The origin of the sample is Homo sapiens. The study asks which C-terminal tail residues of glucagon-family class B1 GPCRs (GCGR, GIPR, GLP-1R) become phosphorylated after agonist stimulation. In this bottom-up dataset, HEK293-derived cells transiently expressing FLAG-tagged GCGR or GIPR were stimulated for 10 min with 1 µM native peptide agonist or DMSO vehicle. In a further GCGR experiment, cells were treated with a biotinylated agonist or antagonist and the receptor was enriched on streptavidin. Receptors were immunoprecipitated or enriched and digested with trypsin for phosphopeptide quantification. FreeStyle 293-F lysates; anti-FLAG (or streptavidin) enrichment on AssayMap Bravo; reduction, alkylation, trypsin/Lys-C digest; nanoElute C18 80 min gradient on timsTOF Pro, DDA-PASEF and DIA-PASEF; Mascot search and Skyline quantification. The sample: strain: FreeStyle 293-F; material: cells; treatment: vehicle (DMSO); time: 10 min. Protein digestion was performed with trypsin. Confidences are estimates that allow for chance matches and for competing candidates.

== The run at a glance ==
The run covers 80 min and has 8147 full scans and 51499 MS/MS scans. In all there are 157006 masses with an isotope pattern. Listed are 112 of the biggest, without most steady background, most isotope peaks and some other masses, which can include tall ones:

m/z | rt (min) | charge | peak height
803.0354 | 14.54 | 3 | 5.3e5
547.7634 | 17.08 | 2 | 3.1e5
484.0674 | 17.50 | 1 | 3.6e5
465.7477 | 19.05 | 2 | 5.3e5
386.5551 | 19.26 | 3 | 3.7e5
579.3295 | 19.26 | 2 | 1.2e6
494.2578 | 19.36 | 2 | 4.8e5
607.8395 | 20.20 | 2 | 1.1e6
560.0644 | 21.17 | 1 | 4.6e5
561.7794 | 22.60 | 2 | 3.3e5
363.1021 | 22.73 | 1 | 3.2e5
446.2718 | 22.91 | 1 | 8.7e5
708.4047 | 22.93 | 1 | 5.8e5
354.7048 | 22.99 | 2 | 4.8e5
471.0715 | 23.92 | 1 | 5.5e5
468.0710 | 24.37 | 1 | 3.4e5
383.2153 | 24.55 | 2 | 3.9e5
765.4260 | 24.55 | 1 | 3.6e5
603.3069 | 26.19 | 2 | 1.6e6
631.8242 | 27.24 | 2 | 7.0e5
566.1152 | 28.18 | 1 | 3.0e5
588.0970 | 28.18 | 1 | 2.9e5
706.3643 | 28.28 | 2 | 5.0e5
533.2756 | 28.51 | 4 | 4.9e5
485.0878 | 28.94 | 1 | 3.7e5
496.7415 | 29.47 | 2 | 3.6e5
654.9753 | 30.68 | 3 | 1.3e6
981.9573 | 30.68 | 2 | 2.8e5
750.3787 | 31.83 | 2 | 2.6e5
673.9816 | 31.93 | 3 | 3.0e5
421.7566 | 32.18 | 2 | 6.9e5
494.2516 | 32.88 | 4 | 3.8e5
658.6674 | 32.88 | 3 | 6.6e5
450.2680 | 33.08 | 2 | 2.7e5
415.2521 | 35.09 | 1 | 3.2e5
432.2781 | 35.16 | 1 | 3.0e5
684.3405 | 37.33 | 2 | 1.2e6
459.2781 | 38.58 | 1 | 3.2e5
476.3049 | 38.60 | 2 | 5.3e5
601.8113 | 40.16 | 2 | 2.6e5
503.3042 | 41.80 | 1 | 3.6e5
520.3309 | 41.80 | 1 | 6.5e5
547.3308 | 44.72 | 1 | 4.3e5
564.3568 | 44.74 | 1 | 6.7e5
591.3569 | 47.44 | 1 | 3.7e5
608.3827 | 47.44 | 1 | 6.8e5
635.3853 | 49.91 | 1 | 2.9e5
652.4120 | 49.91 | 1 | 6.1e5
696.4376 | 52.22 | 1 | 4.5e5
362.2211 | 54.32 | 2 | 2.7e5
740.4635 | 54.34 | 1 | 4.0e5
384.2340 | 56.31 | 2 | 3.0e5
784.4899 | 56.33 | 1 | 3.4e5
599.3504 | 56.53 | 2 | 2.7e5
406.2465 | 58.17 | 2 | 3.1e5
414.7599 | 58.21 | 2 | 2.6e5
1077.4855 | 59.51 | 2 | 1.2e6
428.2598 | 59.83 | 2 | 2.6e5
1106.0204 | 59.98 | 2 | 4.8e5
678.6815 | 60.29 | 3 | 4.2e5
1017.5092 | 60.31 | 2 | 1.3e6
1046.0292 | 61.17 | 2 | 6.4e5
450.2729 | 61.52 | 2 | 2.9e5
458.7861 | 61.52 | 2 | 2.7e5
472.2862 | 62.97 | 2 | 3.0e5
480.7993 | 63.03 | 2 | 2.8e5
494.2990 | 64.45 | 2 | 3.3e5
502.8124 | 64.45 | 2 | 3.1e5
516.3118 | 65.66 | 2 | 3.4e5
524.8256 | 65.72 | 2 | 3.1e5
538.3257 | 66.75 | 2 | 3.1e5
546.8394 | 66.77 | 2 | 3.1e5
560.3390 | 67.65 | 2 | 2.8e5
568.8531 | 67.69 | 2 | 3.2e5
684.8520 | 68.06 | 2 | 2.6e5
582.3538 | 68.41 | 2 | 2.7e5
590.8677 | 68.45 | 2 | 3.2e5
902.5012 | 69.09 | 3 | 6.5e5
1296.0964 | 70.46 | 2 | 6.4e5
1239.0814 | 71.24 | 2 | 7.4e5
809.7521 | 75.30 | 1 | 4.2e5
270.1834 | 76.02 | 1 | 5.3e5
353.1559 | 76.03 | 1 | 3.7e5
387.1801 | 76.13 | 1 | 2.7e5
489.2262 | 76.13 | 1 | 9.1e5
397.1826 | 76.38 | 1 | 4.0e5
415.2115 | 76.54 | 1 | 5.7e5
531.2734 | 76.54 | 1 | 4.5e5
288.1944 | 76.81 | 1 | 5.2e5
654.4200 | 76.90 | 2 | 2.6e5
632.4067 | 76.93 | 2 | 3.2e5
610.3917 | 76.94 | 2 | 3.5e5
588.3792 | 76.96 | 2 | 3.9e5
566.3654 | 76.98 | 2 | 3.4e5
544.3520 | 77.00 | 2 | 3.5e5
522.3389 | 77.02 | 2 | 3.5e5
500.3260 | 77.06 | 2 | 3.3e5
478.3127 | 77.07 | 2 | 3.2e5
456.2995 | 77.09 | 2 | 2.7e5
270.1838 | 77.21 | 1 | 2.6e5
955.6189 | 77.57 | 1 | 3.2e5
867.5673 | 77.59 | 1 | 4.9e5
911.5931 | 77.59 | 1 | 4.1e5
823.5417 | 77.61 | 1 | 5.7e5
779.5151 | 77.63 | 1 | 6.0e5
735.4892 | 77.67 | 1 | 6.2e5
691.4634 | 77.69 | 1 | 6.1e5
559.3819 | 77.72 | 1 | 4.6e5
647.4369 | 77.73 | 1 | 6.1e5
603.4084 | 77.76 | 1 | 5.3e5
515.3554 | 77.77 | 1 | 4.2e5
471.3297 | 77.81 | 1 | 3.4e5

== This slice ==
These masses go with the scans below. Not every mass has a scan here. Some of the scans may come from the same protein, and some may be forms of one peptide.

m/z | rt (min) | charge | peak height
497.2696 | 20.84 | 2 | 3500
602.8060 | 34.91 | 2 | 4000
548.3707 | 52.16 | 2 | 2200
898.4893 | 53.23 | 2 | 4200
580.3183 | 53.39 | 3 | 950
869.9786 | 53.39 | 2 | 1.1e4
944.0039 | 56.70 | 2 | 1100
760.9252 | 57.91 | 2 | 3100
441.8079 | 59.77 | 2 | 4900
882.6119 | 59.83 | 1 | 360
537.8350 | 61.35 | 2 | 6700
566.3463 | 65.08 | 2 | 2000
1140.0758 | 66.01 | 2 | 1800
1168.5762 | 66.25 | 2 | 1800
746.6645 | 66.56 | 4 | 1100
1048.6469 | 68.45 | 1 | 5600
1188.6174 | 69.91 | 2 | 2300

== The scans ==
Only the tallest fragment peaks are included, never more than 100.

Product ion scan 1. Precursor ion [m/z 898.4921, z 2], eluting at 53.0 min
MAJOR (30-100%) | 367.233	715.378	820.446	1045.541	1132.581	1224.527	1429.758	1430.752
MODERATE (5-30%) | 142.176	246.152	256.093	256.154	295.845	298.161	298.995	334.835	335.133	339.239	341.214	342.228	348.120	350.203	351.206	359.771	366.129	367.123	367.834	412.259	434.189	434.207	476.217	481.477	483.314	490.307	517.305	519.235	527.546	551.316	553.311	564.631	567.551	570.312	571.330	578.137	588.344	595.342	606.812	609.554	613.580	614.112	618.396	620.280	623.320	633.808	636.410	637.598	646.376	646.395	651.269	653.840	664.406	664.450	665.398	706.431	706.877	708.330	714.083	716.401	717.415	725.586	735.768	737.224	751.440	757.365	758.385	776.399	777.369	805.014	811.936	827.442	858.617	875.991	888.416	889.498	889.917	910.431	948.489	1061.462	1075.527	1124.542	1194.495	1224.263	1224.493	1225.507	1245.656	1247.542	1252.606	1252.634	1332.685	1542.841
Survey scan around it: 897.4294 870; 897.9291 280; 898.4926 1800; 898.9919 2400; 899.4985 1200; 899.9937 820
Candidates, best first: {"(cam)-VPLPSLSPTMQAGTIAR": "90%"}
Protein: Dihydrolipoyllysine-residue acetyltransferase component of pyruvate dehydrogenase complex, mitochondrial (DLAT, P10515)
Interpreted peaks: y2 at 246.152; y5 at 517.305; y6 at 588.344; y7 at 716.401; y9 at 948.489; y10 at 1045.541; y11 at 1132.581; y12 at 1245.656; y13 at 1332.685; y14 at 1429.758; y14^2+ at 715.378; y15 at 1542.841; y16^2+ at 820.446; b3 at 367.233; b5 at 551.316; b6 at 664.406; b7 at 751.440; y6-NH3 at 571.330; y14-NH3^2+ at 706.877; y16-NH3^2+ at 811.936; b6-H2O at 646.395; a3 at 339.239; parent-H2O^2+ at 889.498; int. PLPSLS at 595.342; y14 isotope at 1430.752

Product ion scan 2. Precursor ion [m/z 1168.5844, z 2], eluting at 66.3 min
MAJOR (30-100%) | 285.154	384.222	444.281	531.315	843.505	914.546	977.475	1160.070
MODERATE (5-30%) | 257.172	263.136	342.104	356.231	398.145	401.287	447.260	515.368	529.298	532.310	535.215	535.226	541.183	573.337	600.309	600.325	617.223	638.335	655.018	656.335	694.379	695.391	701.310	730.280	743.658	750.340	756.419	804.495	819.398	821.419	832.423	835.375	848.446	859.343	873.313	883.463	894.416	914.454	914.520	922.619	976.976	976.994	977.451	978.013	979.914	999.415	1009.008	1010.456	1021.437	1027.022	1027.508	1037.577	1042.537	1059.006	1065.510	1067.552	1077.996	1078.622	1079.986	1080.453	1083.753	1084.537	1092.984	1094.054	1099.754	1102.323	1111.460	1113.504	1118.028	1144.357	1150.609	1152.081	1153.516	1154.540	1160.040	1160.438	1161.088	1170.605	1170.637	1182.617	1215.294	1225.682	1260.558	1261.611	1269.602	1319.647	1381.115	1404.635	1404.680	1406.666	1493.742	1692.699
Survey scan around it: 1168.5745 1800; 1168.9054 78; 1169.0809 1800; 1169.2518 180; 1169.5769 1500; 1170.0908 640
Candidates, best first: {"(cam)-VQVPNC(cam)DEIFYAGTGNLLLR": "40%"}
Protein: Coatomer subunit alpha (COPA, P53621), if the peptide is right
Interpreted peaks: y3 at 401.287; y8 at 843.505; y9 at 914.546; y17^2+ at 976.976; b2 at 285.154; b3 at 384.222; b8 at 999.415; a3 at 356.231; parent-NH3^2+ at 1160.070; y17^2+ isotope at 977.475

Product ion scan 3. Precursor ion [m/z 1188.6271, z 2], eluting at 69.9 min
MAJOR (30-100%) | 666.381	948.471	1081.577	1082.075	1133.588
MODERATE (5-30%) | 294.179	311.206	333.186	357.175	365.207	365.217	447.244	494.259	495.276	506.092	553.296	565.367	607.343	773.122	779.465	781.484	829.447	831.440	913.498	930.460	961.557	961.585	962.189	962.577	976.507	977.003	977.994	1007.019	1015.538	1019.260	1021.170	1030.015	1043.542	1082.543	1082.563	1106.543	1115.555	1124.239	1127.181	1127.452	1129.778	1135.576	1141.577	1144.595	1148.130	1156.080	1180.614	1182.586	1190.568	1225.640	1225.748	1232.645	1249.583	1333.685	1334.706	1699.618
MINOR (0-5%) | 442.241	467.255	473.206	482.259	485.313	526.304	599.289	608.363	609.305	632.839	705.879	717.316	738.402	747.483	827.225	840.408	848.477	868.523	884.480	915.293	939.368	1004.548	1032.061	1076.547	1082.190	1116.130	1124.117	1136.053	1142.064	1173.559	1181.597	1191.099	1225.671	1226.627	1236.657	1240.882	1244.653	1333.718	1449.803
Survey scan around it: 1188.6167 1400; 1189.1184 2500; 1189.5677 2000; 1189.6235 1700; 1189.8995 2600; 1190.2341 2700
Candidates, best first: {"DVPIGAIIC(triox)ITVGKPEDIEAFK": "90%"}
Protein: Dihydrolipoyllysine-residue acetyltransferase component of pyruvate dehydrogenase complex, mitochondrial (DLAT, P10515)
Interpreted peaks: y2 at 294.179; y3 at 365.217; y4 at 494.259; y5 at 607.343; y8 at 948.471; y9 at 1076.547; y10 at 1133.588; y11 at 1232.645; y12 at 1333.685; y18^2+ at 976.507; y20^2+ at 1081.577; b5 at 482.259; b6 at 553.296; b7 at 666.381; b8 at 779.465; b9 at 930.460; b10 at 1043.542; b11 at 1144.595; b21^2+ at 1115.555; b12-H2O at 1225.640; b14-H2O^2+ at 705.879; b21-H2O^2+ at 1106.543; int. PIGAII at 565.367; y18^2+ isotope at 977.003; y20^2+ isotope at 1082.075

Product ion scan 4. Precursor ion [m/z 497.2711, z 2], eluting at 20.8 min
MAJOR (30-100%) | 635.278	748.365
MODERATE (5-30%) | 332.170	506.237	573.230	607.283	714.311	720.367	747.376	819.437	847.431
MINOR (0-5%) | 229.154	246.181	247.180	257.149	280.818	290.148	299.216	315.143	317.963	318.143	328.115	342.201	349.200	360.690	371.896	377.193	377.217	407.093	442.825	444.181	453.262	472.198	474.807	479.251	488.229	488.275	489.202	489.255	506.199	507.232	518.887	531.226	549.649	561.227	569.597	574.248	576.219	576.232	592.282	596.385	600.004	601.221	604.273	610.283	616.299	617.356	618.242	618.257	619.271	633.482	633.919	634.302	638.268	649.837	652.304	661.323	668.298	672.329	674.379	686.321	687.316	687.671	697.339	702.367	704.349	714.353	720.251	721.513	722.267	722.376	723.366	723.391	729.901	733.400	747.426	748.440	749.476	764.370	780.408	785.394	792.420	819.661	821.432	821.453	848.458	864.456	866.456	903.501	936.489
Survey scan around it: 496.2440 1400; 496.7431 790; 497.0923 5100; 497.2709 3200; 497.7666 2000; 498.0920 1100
Candidates, best first: {"(cam)-RYEEIVK": "75%"}
Protein: Elongation factor 1-alpha 1 (EEF1A1, P68104) (or a close relative), if the peptide is right
Interpreted peaks: y2 at 246.181; y5 at 617.356; y6 at 780.408; b2 at 377.193; b3 at 506.237; b4 at 635.278; b4^2+ at 318.143; b5 at 748.365; b6 at 847.431; y2-NH3 at 229.154; b3-H2O at 488.229; b4-NH3 at 618.257; a2 at 349.200; a4 at 607.283; a5 at 720.367; a6 at 819.437; int. EIV at 342.201

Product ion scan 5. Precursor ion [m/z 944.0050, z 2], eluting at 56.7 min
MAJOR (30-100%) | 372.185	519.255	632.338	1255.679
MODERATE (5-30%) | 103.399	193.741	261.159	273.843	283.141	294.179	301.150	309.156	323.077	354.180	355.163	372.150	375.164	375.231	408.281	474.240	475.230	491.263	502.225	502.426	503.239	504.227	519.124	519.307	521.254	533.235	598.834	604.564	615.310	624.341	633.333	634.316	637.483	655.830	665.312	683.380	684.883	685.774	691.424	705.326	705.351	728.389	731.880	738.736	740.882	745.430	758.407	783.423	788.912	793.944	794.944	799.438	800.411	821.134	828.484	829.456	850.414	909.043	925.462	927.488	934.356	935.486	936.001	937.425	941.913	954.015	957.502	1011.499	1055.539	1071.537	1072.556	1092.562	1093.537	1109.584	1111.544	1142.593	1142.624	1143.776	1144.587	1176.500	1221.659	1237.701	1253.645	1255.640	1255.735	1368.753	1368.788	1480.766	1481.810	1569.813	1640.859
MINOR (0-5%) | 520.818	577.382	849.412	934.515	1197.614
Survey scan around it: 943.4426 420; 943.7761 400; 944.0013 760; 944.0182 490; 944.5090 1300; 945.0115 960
Candidates, best first: {"(cam)-ATAAFILANEHNVALFK": "65%"}
Protein: Importin-5 (IPO5, O00410), if the peptide is right
Interpreted peaks: y2 at 294.179; y5 at 577.382; y6 at 691.424; y7 at 828.484; y8 at 957.502; y9 at 1071.537; y10 at 1142.593; y11 at 1255.679; y12 at 1368.753; y12^2+ at 684.883; y13^2+ at 758.407; y14^2+ at 793.944; y15^2+ at 829.456; b3 at 301.150; b4 at 372.185; b5 at 519.255; b6 at 632.338; b7 at 745.430; b12^2+ at 655.830; b13^2+ at 705.351; b14 at 1480.766; b14^2+ at 740.882; y14-NH3 at 1569.813; y15-NH3 at 1640.859; b3-H2O at 283.141; b4-H2O at 354.180; b14-H2O^2+ at 731.880; b15-NH3^2+ at 788.912; a5 at 491.263; parent-NH3^2+ at 935.486; int. FI at 261.159

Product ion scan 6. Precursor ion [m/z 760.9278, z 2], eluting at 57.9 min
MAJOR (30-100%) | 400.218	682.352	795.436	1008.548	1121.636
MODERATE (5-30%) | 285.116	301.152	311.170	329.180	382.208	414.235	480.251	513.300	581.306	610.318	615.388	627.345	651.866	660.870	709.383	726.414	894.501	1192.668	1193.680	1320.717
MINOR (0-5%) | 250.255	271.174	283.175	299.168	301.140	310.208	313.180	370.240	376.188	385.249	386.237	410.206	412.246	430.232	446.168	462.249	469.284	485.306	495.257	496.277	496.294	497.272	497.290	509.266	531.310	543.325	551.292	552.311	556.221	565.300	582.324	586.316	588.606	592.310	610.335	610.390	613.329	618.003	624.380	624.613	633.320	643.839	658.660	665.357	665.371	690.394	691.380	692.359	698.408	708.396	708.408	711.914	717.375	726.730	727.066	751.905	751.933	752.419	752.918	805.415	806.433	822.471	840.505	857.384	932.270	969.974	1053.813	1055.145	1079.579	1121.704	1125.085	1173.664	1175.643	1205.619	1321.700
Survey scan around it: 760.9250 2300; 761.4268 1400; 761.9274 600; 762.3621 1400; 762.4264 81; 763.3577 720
Candidates, best first: {"VTQALNVLTTTFGR": "99%"}
Protein: Integrator complex assembly factor BRAT1 (BRAT1, Q6PJG6)
Interpreted peaks: y4 at 480.251; y5 at 581.306; y6 at 682.352; y7 at 795.436; y8 at 894.501; y9 at 1008.548; y10 at 1121.636; y11 at 1192.668; y12 at 1320.717; y12^2+ at 660.870; b3 at 329.180; b4 at 400.218; b5 at 513.300; b6 at 627.345; b7 at 726.414; y4-H2O at 462.249; y10-H2O^2+ at 552.311; y11-NH3 at 1175.643; y12-H2O^2+ at 651.866; b3-H2O at 311.170; b4-H2O at 382.208; b5-NH3 at 496.277; b6-NH3 at 610.318; b7-H2O at 708.408; b7-NH3 at 709.383; b8-NH3 at 822.471; a5 at 485.306; parent-H2O^2+ at 751.933; parent-NH3^2+ at 752.419; int. TQA at 301.152; int. TQAL at 414.235; parent-NH3^2+ isotope at 752.918; y11 isotope at 1193.680

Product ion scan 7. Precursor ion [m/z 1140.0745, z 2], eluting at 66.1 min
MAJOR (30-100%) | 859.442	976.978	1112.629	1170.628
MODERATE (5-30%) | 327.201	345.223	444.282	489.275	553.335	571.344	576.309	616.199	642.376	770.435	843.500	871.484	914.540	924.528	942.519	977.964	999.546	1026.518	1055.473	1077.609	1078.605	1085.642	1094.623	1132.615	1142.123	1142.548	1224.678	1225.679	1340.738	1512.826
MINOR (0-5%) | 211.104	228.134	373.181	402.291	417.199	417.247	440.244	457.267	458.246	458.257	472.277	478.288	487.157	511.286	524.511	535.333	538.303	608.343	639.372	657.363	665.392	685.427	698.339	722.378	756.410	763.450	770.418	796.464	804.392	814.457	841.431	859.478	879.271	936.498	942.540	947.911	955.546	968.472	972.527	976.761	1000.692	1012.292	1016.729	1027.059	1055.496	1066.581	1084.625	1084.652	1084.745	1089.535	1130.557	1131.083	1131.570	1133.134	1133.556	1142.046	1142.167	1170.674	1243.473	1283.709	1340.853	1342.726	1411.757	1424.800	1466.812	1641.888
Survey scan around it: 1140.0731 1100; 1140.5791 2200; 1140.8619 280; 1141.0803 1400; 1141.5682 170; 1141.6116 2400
Candidates, best first: {"VQVPNC(cam)DEIFYAGTGNLLLR": "99%"}
Protein: Coatomer subunit alpha (COPA, P53621)
Interpreted peaks: y6 at 685.427; y8 at 843.500; y9 at 914.540; y10 at 1077.609; y11 at 1224.678; y13 at 1466.812; y17^2+ at 976.978; y18^2+ at 1026.518; b2 at 228.134; b3 at 327.201; b5 at 538.303; b6 at 698.339; b9 at 1055.473; y17-NH3^2+ at 968.472; b2-NH3 at 211.104; parent-H2O^2+ at 1131.083; parent-NH3^2+ at 1131.570; y10 isotope at 1078.605; y11 isotope at 1225.679

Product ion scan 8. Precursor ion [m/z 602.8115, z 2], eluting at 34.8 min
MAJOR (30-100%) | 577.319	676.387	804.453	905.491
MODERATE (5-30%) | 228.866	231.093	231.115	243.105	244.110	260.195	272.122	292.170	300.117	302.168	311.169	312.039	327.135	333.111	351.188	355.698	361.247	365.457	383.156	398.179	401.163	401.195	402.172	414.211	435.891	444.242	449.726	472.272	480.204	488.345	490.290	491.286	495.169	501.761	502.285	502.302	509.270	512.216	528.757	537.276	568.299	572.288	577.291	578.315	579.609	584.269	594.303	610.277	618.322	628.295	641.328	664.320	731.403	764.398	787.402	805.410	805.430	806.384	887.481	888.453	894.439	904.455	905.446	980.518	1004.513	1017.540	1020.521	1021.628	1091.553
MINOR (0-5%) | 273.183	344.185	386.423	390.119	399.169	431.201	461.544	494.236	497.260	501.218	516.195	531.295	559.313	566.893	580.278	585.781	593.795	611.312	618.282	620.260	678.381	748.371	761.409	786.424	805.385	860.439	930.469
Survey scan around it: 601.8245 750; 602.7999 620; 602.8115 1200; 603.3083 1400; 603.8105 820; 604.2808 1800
Candidates, best first: {"(ac)-AADTQVSETLK": "90%"}
Protein: Stalled ribosome sensor GCN1 (GCN1, Q92616)
Interpreted peaks: y2 at 260.195; y3 at 361.247; y4 at 490.290; y5 at 577.319; y6 at 676.387; y7 at 804.453; y8 at 905.491; y9 at 1020.521; y10 at 1091.553; b3 at 300.117; b4 at 401.163; b6 at 628.295; y4-H2O at 472.272; y5-H2O at 559.313; y7-H2O at 786.424; y8-H2O at 887.481; y8-NH3 at 888.453; y8-H2O^2+ at 444.242; y9-H2O^2+ at 501.761; y10-H2O^2+ at 537.276; b4-H2O at 383.156; b6-H2O at 610.277; a3 at 272.122; parent-H2O^2+ at 593.795; parent-NH3^2+ at 594.303

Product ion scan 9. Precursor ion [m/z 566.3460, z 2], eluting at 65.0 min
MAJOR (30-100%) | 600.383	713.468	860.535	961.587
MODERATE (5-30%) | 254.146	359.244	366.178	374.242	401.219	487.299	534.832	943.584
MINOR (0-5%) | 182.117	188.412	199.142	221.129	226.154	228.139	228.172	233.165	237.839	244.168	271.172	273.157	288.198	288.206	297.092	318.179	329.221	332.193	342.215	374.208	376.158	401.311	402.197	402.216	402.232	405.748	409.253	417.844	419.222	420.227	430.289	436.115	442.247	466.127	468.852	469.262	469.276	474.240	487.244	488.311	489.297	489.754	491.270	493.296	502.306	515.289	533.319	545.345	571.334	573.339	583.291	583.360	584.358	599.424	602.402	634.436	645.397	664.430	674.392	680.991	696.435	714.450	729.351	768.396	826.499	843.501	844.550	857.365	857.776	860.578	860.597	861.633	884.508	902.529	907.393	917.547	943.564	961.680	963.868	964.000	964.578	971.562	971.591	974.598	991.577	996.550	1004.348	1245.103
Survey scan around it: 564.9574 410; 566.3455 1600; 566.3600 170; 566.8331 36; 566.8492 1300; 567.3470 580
Candidates, best first: {"(cam)-ITFLLQAIR": "85%"}
Protein: Importin-5 (IPO5, O00410)
Interpreted peaks: y2 at 288.206; y3 at 359.244; y4 at 487.299; y5 at 600.383; y6 at 713.468; y7 at 860.535; y8 at 961.587; b5 at 645.397; y3-NH3 at 342.215; y5-NH3 at 583.360; y6-NH3 at 696.435; y8-H2O at 943.564; b3-H2O at 401.219; a2 at 244.168; int. FLL at 374.242; int. FLLQ at 502.306

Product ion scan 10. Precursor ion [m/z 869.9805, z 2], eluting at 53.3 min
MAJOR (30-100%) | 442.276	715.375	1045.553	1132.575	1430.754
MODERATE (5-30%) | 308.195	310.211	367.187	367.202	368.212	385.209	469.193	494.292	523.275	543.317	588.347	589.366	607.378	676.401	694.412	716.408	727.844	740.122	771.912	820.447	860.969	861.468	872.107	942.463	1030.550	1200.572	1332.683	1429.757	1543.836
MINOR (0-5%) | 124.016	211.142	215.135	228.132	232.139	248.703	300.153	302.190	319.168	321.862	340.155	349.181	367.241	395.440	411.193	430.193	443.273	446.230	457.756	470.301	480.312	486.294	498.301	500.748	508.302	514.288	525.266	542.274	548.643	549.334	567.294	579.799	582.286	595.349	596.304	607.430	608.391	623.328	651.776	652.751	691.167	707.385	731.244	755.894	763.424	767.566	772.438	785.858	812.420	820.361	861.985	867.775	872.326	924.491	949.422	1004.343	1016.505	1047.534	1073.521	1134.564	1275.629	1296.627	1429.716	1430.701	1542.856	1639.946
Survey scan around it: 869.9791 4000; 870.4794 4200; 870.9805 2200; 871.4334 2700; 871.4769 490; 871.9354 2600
Compared with scan 1, the neutral mass is about 57.02 Da lighter. Shared peaks include that scan's y7, y10, y11, y13, y14, y14^2+, y15 and y16^2+. Shifted by that mass: scan 1's b3 to 310.211, b5 to 494.292, b6 to 607.378, b7 to 694.412.
Candidates, best first: {"VPLPSLSPTMQAGTIAR": "99%"}
Protein: Dihydrolipoyllysine-residue acetyltransferase component of pyruvate dehydrogenase complex, mitochondrial (DLAT, P10515)
Interpreted peaks: y6 at 588.347; y7 at 716.408; y10 at 1045.553; y10^2+ at 523.275; y11 at 1132.575; y12^2+ at 623.328; y13 at 1332.683; y14 at 1429.757; y14^2+ at 715.375; y15 at 1542.856; y15^2+ at 771.912; y16^2+ at 820.447; b3 at 310.211; b5 at 494.292; b6 at 607.378; b7 at 694.412; y4-H2O at 442.276; b6-H2O at 589.366; b7-H2O at 676.401; b11-NH3 at 1134.564; parent-H2O^2+ at 860.969; parent-NH3^2+ at 861.468; int. PL at 211.142; int. PLP at 308.195; int. PSLS at 385.209

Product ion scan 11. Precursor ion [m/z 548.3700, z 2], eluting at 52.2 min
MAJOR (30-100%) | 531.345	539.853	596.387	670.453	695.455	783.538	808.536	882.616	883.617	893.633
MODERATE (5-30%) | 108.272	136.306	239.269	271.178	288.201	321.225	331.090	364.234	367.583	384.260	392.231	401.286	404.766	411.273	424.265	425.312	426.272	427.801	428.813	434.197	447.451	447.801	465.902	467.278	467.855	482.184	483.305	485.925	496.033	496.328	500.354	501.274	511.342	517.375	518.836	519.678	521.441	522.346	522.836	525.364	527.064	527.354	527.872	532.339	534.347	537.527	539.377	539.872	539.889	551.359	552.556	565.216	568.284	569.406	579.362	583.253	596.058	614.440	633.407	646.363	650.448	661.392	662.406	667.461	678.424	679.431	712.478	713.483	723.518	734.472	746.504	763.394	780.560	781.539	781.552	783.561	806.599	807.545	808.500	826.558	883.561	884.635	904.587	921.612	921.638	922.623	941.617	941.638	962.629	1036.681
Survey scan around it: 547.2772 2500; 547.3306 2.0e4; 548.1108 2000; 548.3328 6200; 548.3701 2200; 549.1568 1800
Candidates, best first: {"(cam)-RVLGLVLLR": "85%"}
Protein: Small nuclear ribonucleoprotein-associated proteins B and B' (SNRPB, P14678) (or a close relative)
Interpreted peaks: y2 at 288.201; y3 at 401.286; y4 at 500.354; y6 at 670.453; y7 at 783.538; y8 at 882.616; b4 at 483.305; b5 at 596.387; b6 at 695.455; b7 at 808.536; b7^2+ at 404.766; b8 at 921.612; y2-NH3 at 271.178; y3-NH3 at 384.260; b5-NH3 at 579.362; b6-NH3 at 678.424; b8-NH3 at 904.587; a6 at 667.461; parent-H2O^2+ at 539.377; parent-NH3^2+ at 539.853

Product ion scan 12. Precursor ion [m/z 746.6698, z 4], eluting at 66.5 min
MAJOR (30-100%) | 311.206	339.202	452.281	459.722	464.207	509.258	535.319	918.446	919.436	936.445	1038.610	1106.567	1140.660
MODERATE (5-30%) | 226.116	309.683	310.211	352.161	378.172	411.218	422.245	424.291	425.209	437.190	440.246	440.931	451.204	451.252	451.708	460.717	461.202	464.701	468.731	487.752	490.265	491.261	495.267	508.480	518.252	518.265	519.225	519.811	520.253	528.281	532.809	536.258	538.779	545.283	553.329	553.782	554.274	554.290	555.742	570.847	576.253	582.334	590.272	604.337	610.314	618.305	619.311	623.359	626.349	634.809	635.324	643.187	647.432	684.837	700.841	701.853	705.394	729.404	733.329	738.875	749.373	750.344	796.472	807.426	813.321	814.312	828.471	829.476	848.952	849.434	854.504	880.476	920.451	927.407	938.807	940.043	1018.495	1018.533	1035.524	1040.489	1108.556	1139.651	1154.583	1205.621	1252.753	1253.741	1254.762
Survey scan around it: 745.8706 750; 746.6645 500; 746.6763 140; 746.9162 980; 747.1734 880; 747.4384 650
Candidates, best first: {"(cam)-QNHVVDVSVAVSTPAGLITPIVFNAHIK": "65%", "QNH(cam)VVDVSVAVSTPAGLITPIVFNAHIK": "10%"}
Protein: Dihydrolipoyllysine-residue acetyltransferase component of pyruvate dehydrogenase complex, mitochondrial (DLAT, P10515), if the peptide is right
Interpreted peaks for the leading candidate: y5 at 582.334; y6 at 729.404; y7 at 828.471; y9 at 1038.610; y9^2+ at 519.811; y10 at 1139.651; y11 at 1252.753; b3 at 437.190; b4 at 536.258; b5 at 635.324; b6 at 750.344; b7 at 849.434; b7^2+ at 425.209; b8 at 936.445; b8^2+ at 468.731; b9 at 1035.524; b9^2+ at 518.265; b10 at 1106.567; b10^2+ at 553.782; b11 at 1205.621; b4-H2O at 518.252; b4-NH3 at 519.225; b5-NH3 at 618.305; b6-NH3 at 733.329; b8-H2O at 918.446; b8-NH3 at 919.436; b8-H2O^2+ at 459.722; b9-NH3 at 1018.495; b9-H2O^2+ at 509.258; int. PIV at 310.211; int. PAGL at 339.202

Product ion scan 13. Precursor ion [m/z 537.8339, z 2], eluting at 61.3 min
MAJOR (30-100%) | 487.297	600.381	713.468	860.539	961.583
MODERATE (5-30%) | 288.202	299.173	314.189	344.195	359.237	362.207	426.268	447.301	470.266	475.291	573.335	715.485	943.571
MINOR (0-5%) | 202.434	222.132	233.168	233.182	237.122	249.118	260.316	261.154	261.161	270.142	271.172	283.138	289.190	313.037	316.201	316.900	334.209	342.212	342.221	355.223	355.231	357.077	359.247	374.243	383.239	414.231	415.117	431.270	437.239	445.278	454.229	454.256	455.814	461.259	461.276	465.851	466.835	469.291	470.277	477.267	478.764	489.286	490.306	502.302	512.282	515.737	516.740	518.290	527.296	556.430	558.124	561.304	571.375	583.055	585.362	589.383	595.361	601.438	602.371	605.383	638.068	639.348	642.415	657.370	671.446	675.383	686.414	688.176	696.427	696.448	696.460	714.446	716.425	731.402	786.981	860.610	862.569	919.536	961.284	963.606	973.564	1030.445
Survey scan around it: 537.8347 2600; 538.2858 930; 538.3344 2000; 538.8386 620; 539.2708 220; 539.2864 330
Against scan 9, this peptide measures about 57.02 Da lighter. Recurring here: scan 9's y2, y3, y4, y5, y6, y7 and y8.
Candidates, best first: {"ITFLLQAIR": "99%"}
Protein: Importin-5 (IPO5, O00410)
Interpreted peaks: y2 at 288.202; y3 at 359.237; y4 at 487.297; y5 at 600.381; y6 at 713.468; y7 at 860.539; y8 at 961.583; b3 at 362.207; b4 at 475.291; b6 at 716.425; y2-NH3 at 271.172; y3-NH3 at 342.212; y4-NH3 at 470.277; y8-H2O at 943.571; b3-H2O at 344.195; a3 at 334.209; int. FL at 261.161; int. LLQ at 355.231; int. FLL at 374.243; int. LLQA at 426.268; int. FLLQ at 502.302

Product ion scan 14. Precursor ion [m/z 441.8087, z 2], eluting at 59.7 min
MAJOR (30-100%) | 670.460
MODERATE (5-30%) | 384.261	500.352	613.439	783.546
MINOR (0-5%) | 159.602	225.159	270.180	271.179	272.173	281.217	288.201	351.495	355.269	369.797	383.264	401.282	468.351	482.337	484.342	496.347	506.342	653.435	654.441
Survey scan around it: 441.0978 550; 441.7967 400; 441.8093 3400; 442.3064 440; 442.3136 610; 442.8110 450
Compared with scan 11, this peptide measures about 213.12 Da lighter. Recurring here: that scan's y2, y3, y4, y6 and y7. Moved by the same mass: scan 11's b4 to 270.180 (b3 here), b5 to 383.264 (b4 here), b6 to 482.337 (b5 here).
Candidates, best first: {"VLGLVLLR": "99%"}
Protein: Small nuclear ribonucleoprotein-associated proteins B and B' (SNRPB, P14678) (or a close relative)
Interpreted peaks: y2 at 288.201; y3 at 401.282; y4 at 500.352; y5 at 613.439; y6 at 670.460; y7 at 783.546; b3 at 270.180; b4 at 383.264; b5 at 482.337; y2-NH3 at 271.179; y3-NH3 at 384.261; y6-NH3 at 653.435; a4 at 355.269

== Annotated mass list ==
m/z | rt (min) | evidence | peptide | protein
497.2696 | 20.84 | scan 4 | (cam)-RYEEIVK (uncertain) | EEF1A1 (or a close relative), if the peptide is right
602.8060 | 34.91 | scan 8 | (ac)-AADTQVSETLK | GCN1
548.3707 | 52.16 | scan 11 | (cam)-RVLGLVLLR | SNRPB (or a close relative)
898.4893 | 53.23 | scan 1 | (cam)-VPLPSLSPTMQAGTIAR | DLAT
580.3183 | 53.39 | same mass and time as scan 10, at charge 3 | VPLPSLSPTMQAGTIAR | DLAT
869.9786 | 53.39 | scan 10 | VPLPSLSPTMQAGTIAR | DLAT
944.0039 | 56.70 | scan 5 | (cam)-ATAAFILANEHNVALFK (uncertain) | IPO5, if the peptide is right
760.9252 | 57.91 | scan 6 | VTQALNVLTTTFGR | BRAT1
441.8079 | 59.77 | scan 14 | VLGLVLLR | SNRPB (or a close relative)
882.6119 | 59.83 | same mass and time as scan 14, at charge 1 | VLGLVLLR | SNRPB (or a close relative)
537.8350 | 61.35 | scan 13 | ITFLLQAIR | IPO5
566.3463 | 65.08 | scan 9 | (cam)-ITFLLQAIR | IPO5
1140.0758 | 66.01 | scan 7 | VQVPNC(cam)DEIFYAGTGNLLLR | COPA
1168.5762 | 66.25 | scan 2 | (cam)-VQVPNC(cam)DEIFYAGTGNLLLR (only a guess) | COPA, if the peptide is right
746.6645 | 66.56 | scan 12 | (cam)-QNHVVDVSVAVSTPAGLITPIVFNAHIK (uncertain) | DLAT, if the peptide is right
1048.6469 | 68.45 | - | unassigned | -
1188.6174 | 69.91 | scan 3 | DVPIGAIIC(triox)ITVGKPEDIEAFK | DLAT

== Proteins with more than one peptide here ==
- Scans 1, 3 and 10: 2 peptides of Dihydrolipoyllysine-residue acetyltransferase component of pyruvate dehydrogenase complex, mitochondrial (DLAT, P10515). These scans cover residues 94-110 and 156-177 of its 647 residues. Scan 12 may belong here too.
- Scans 11 and 14: 2 peptides of Small nuclear ribonucleoprotein-associated proteins B and B' (SNRPB, P14678). These scans cover residues 65-73 of its 240 residues. Each could also come from a close relative.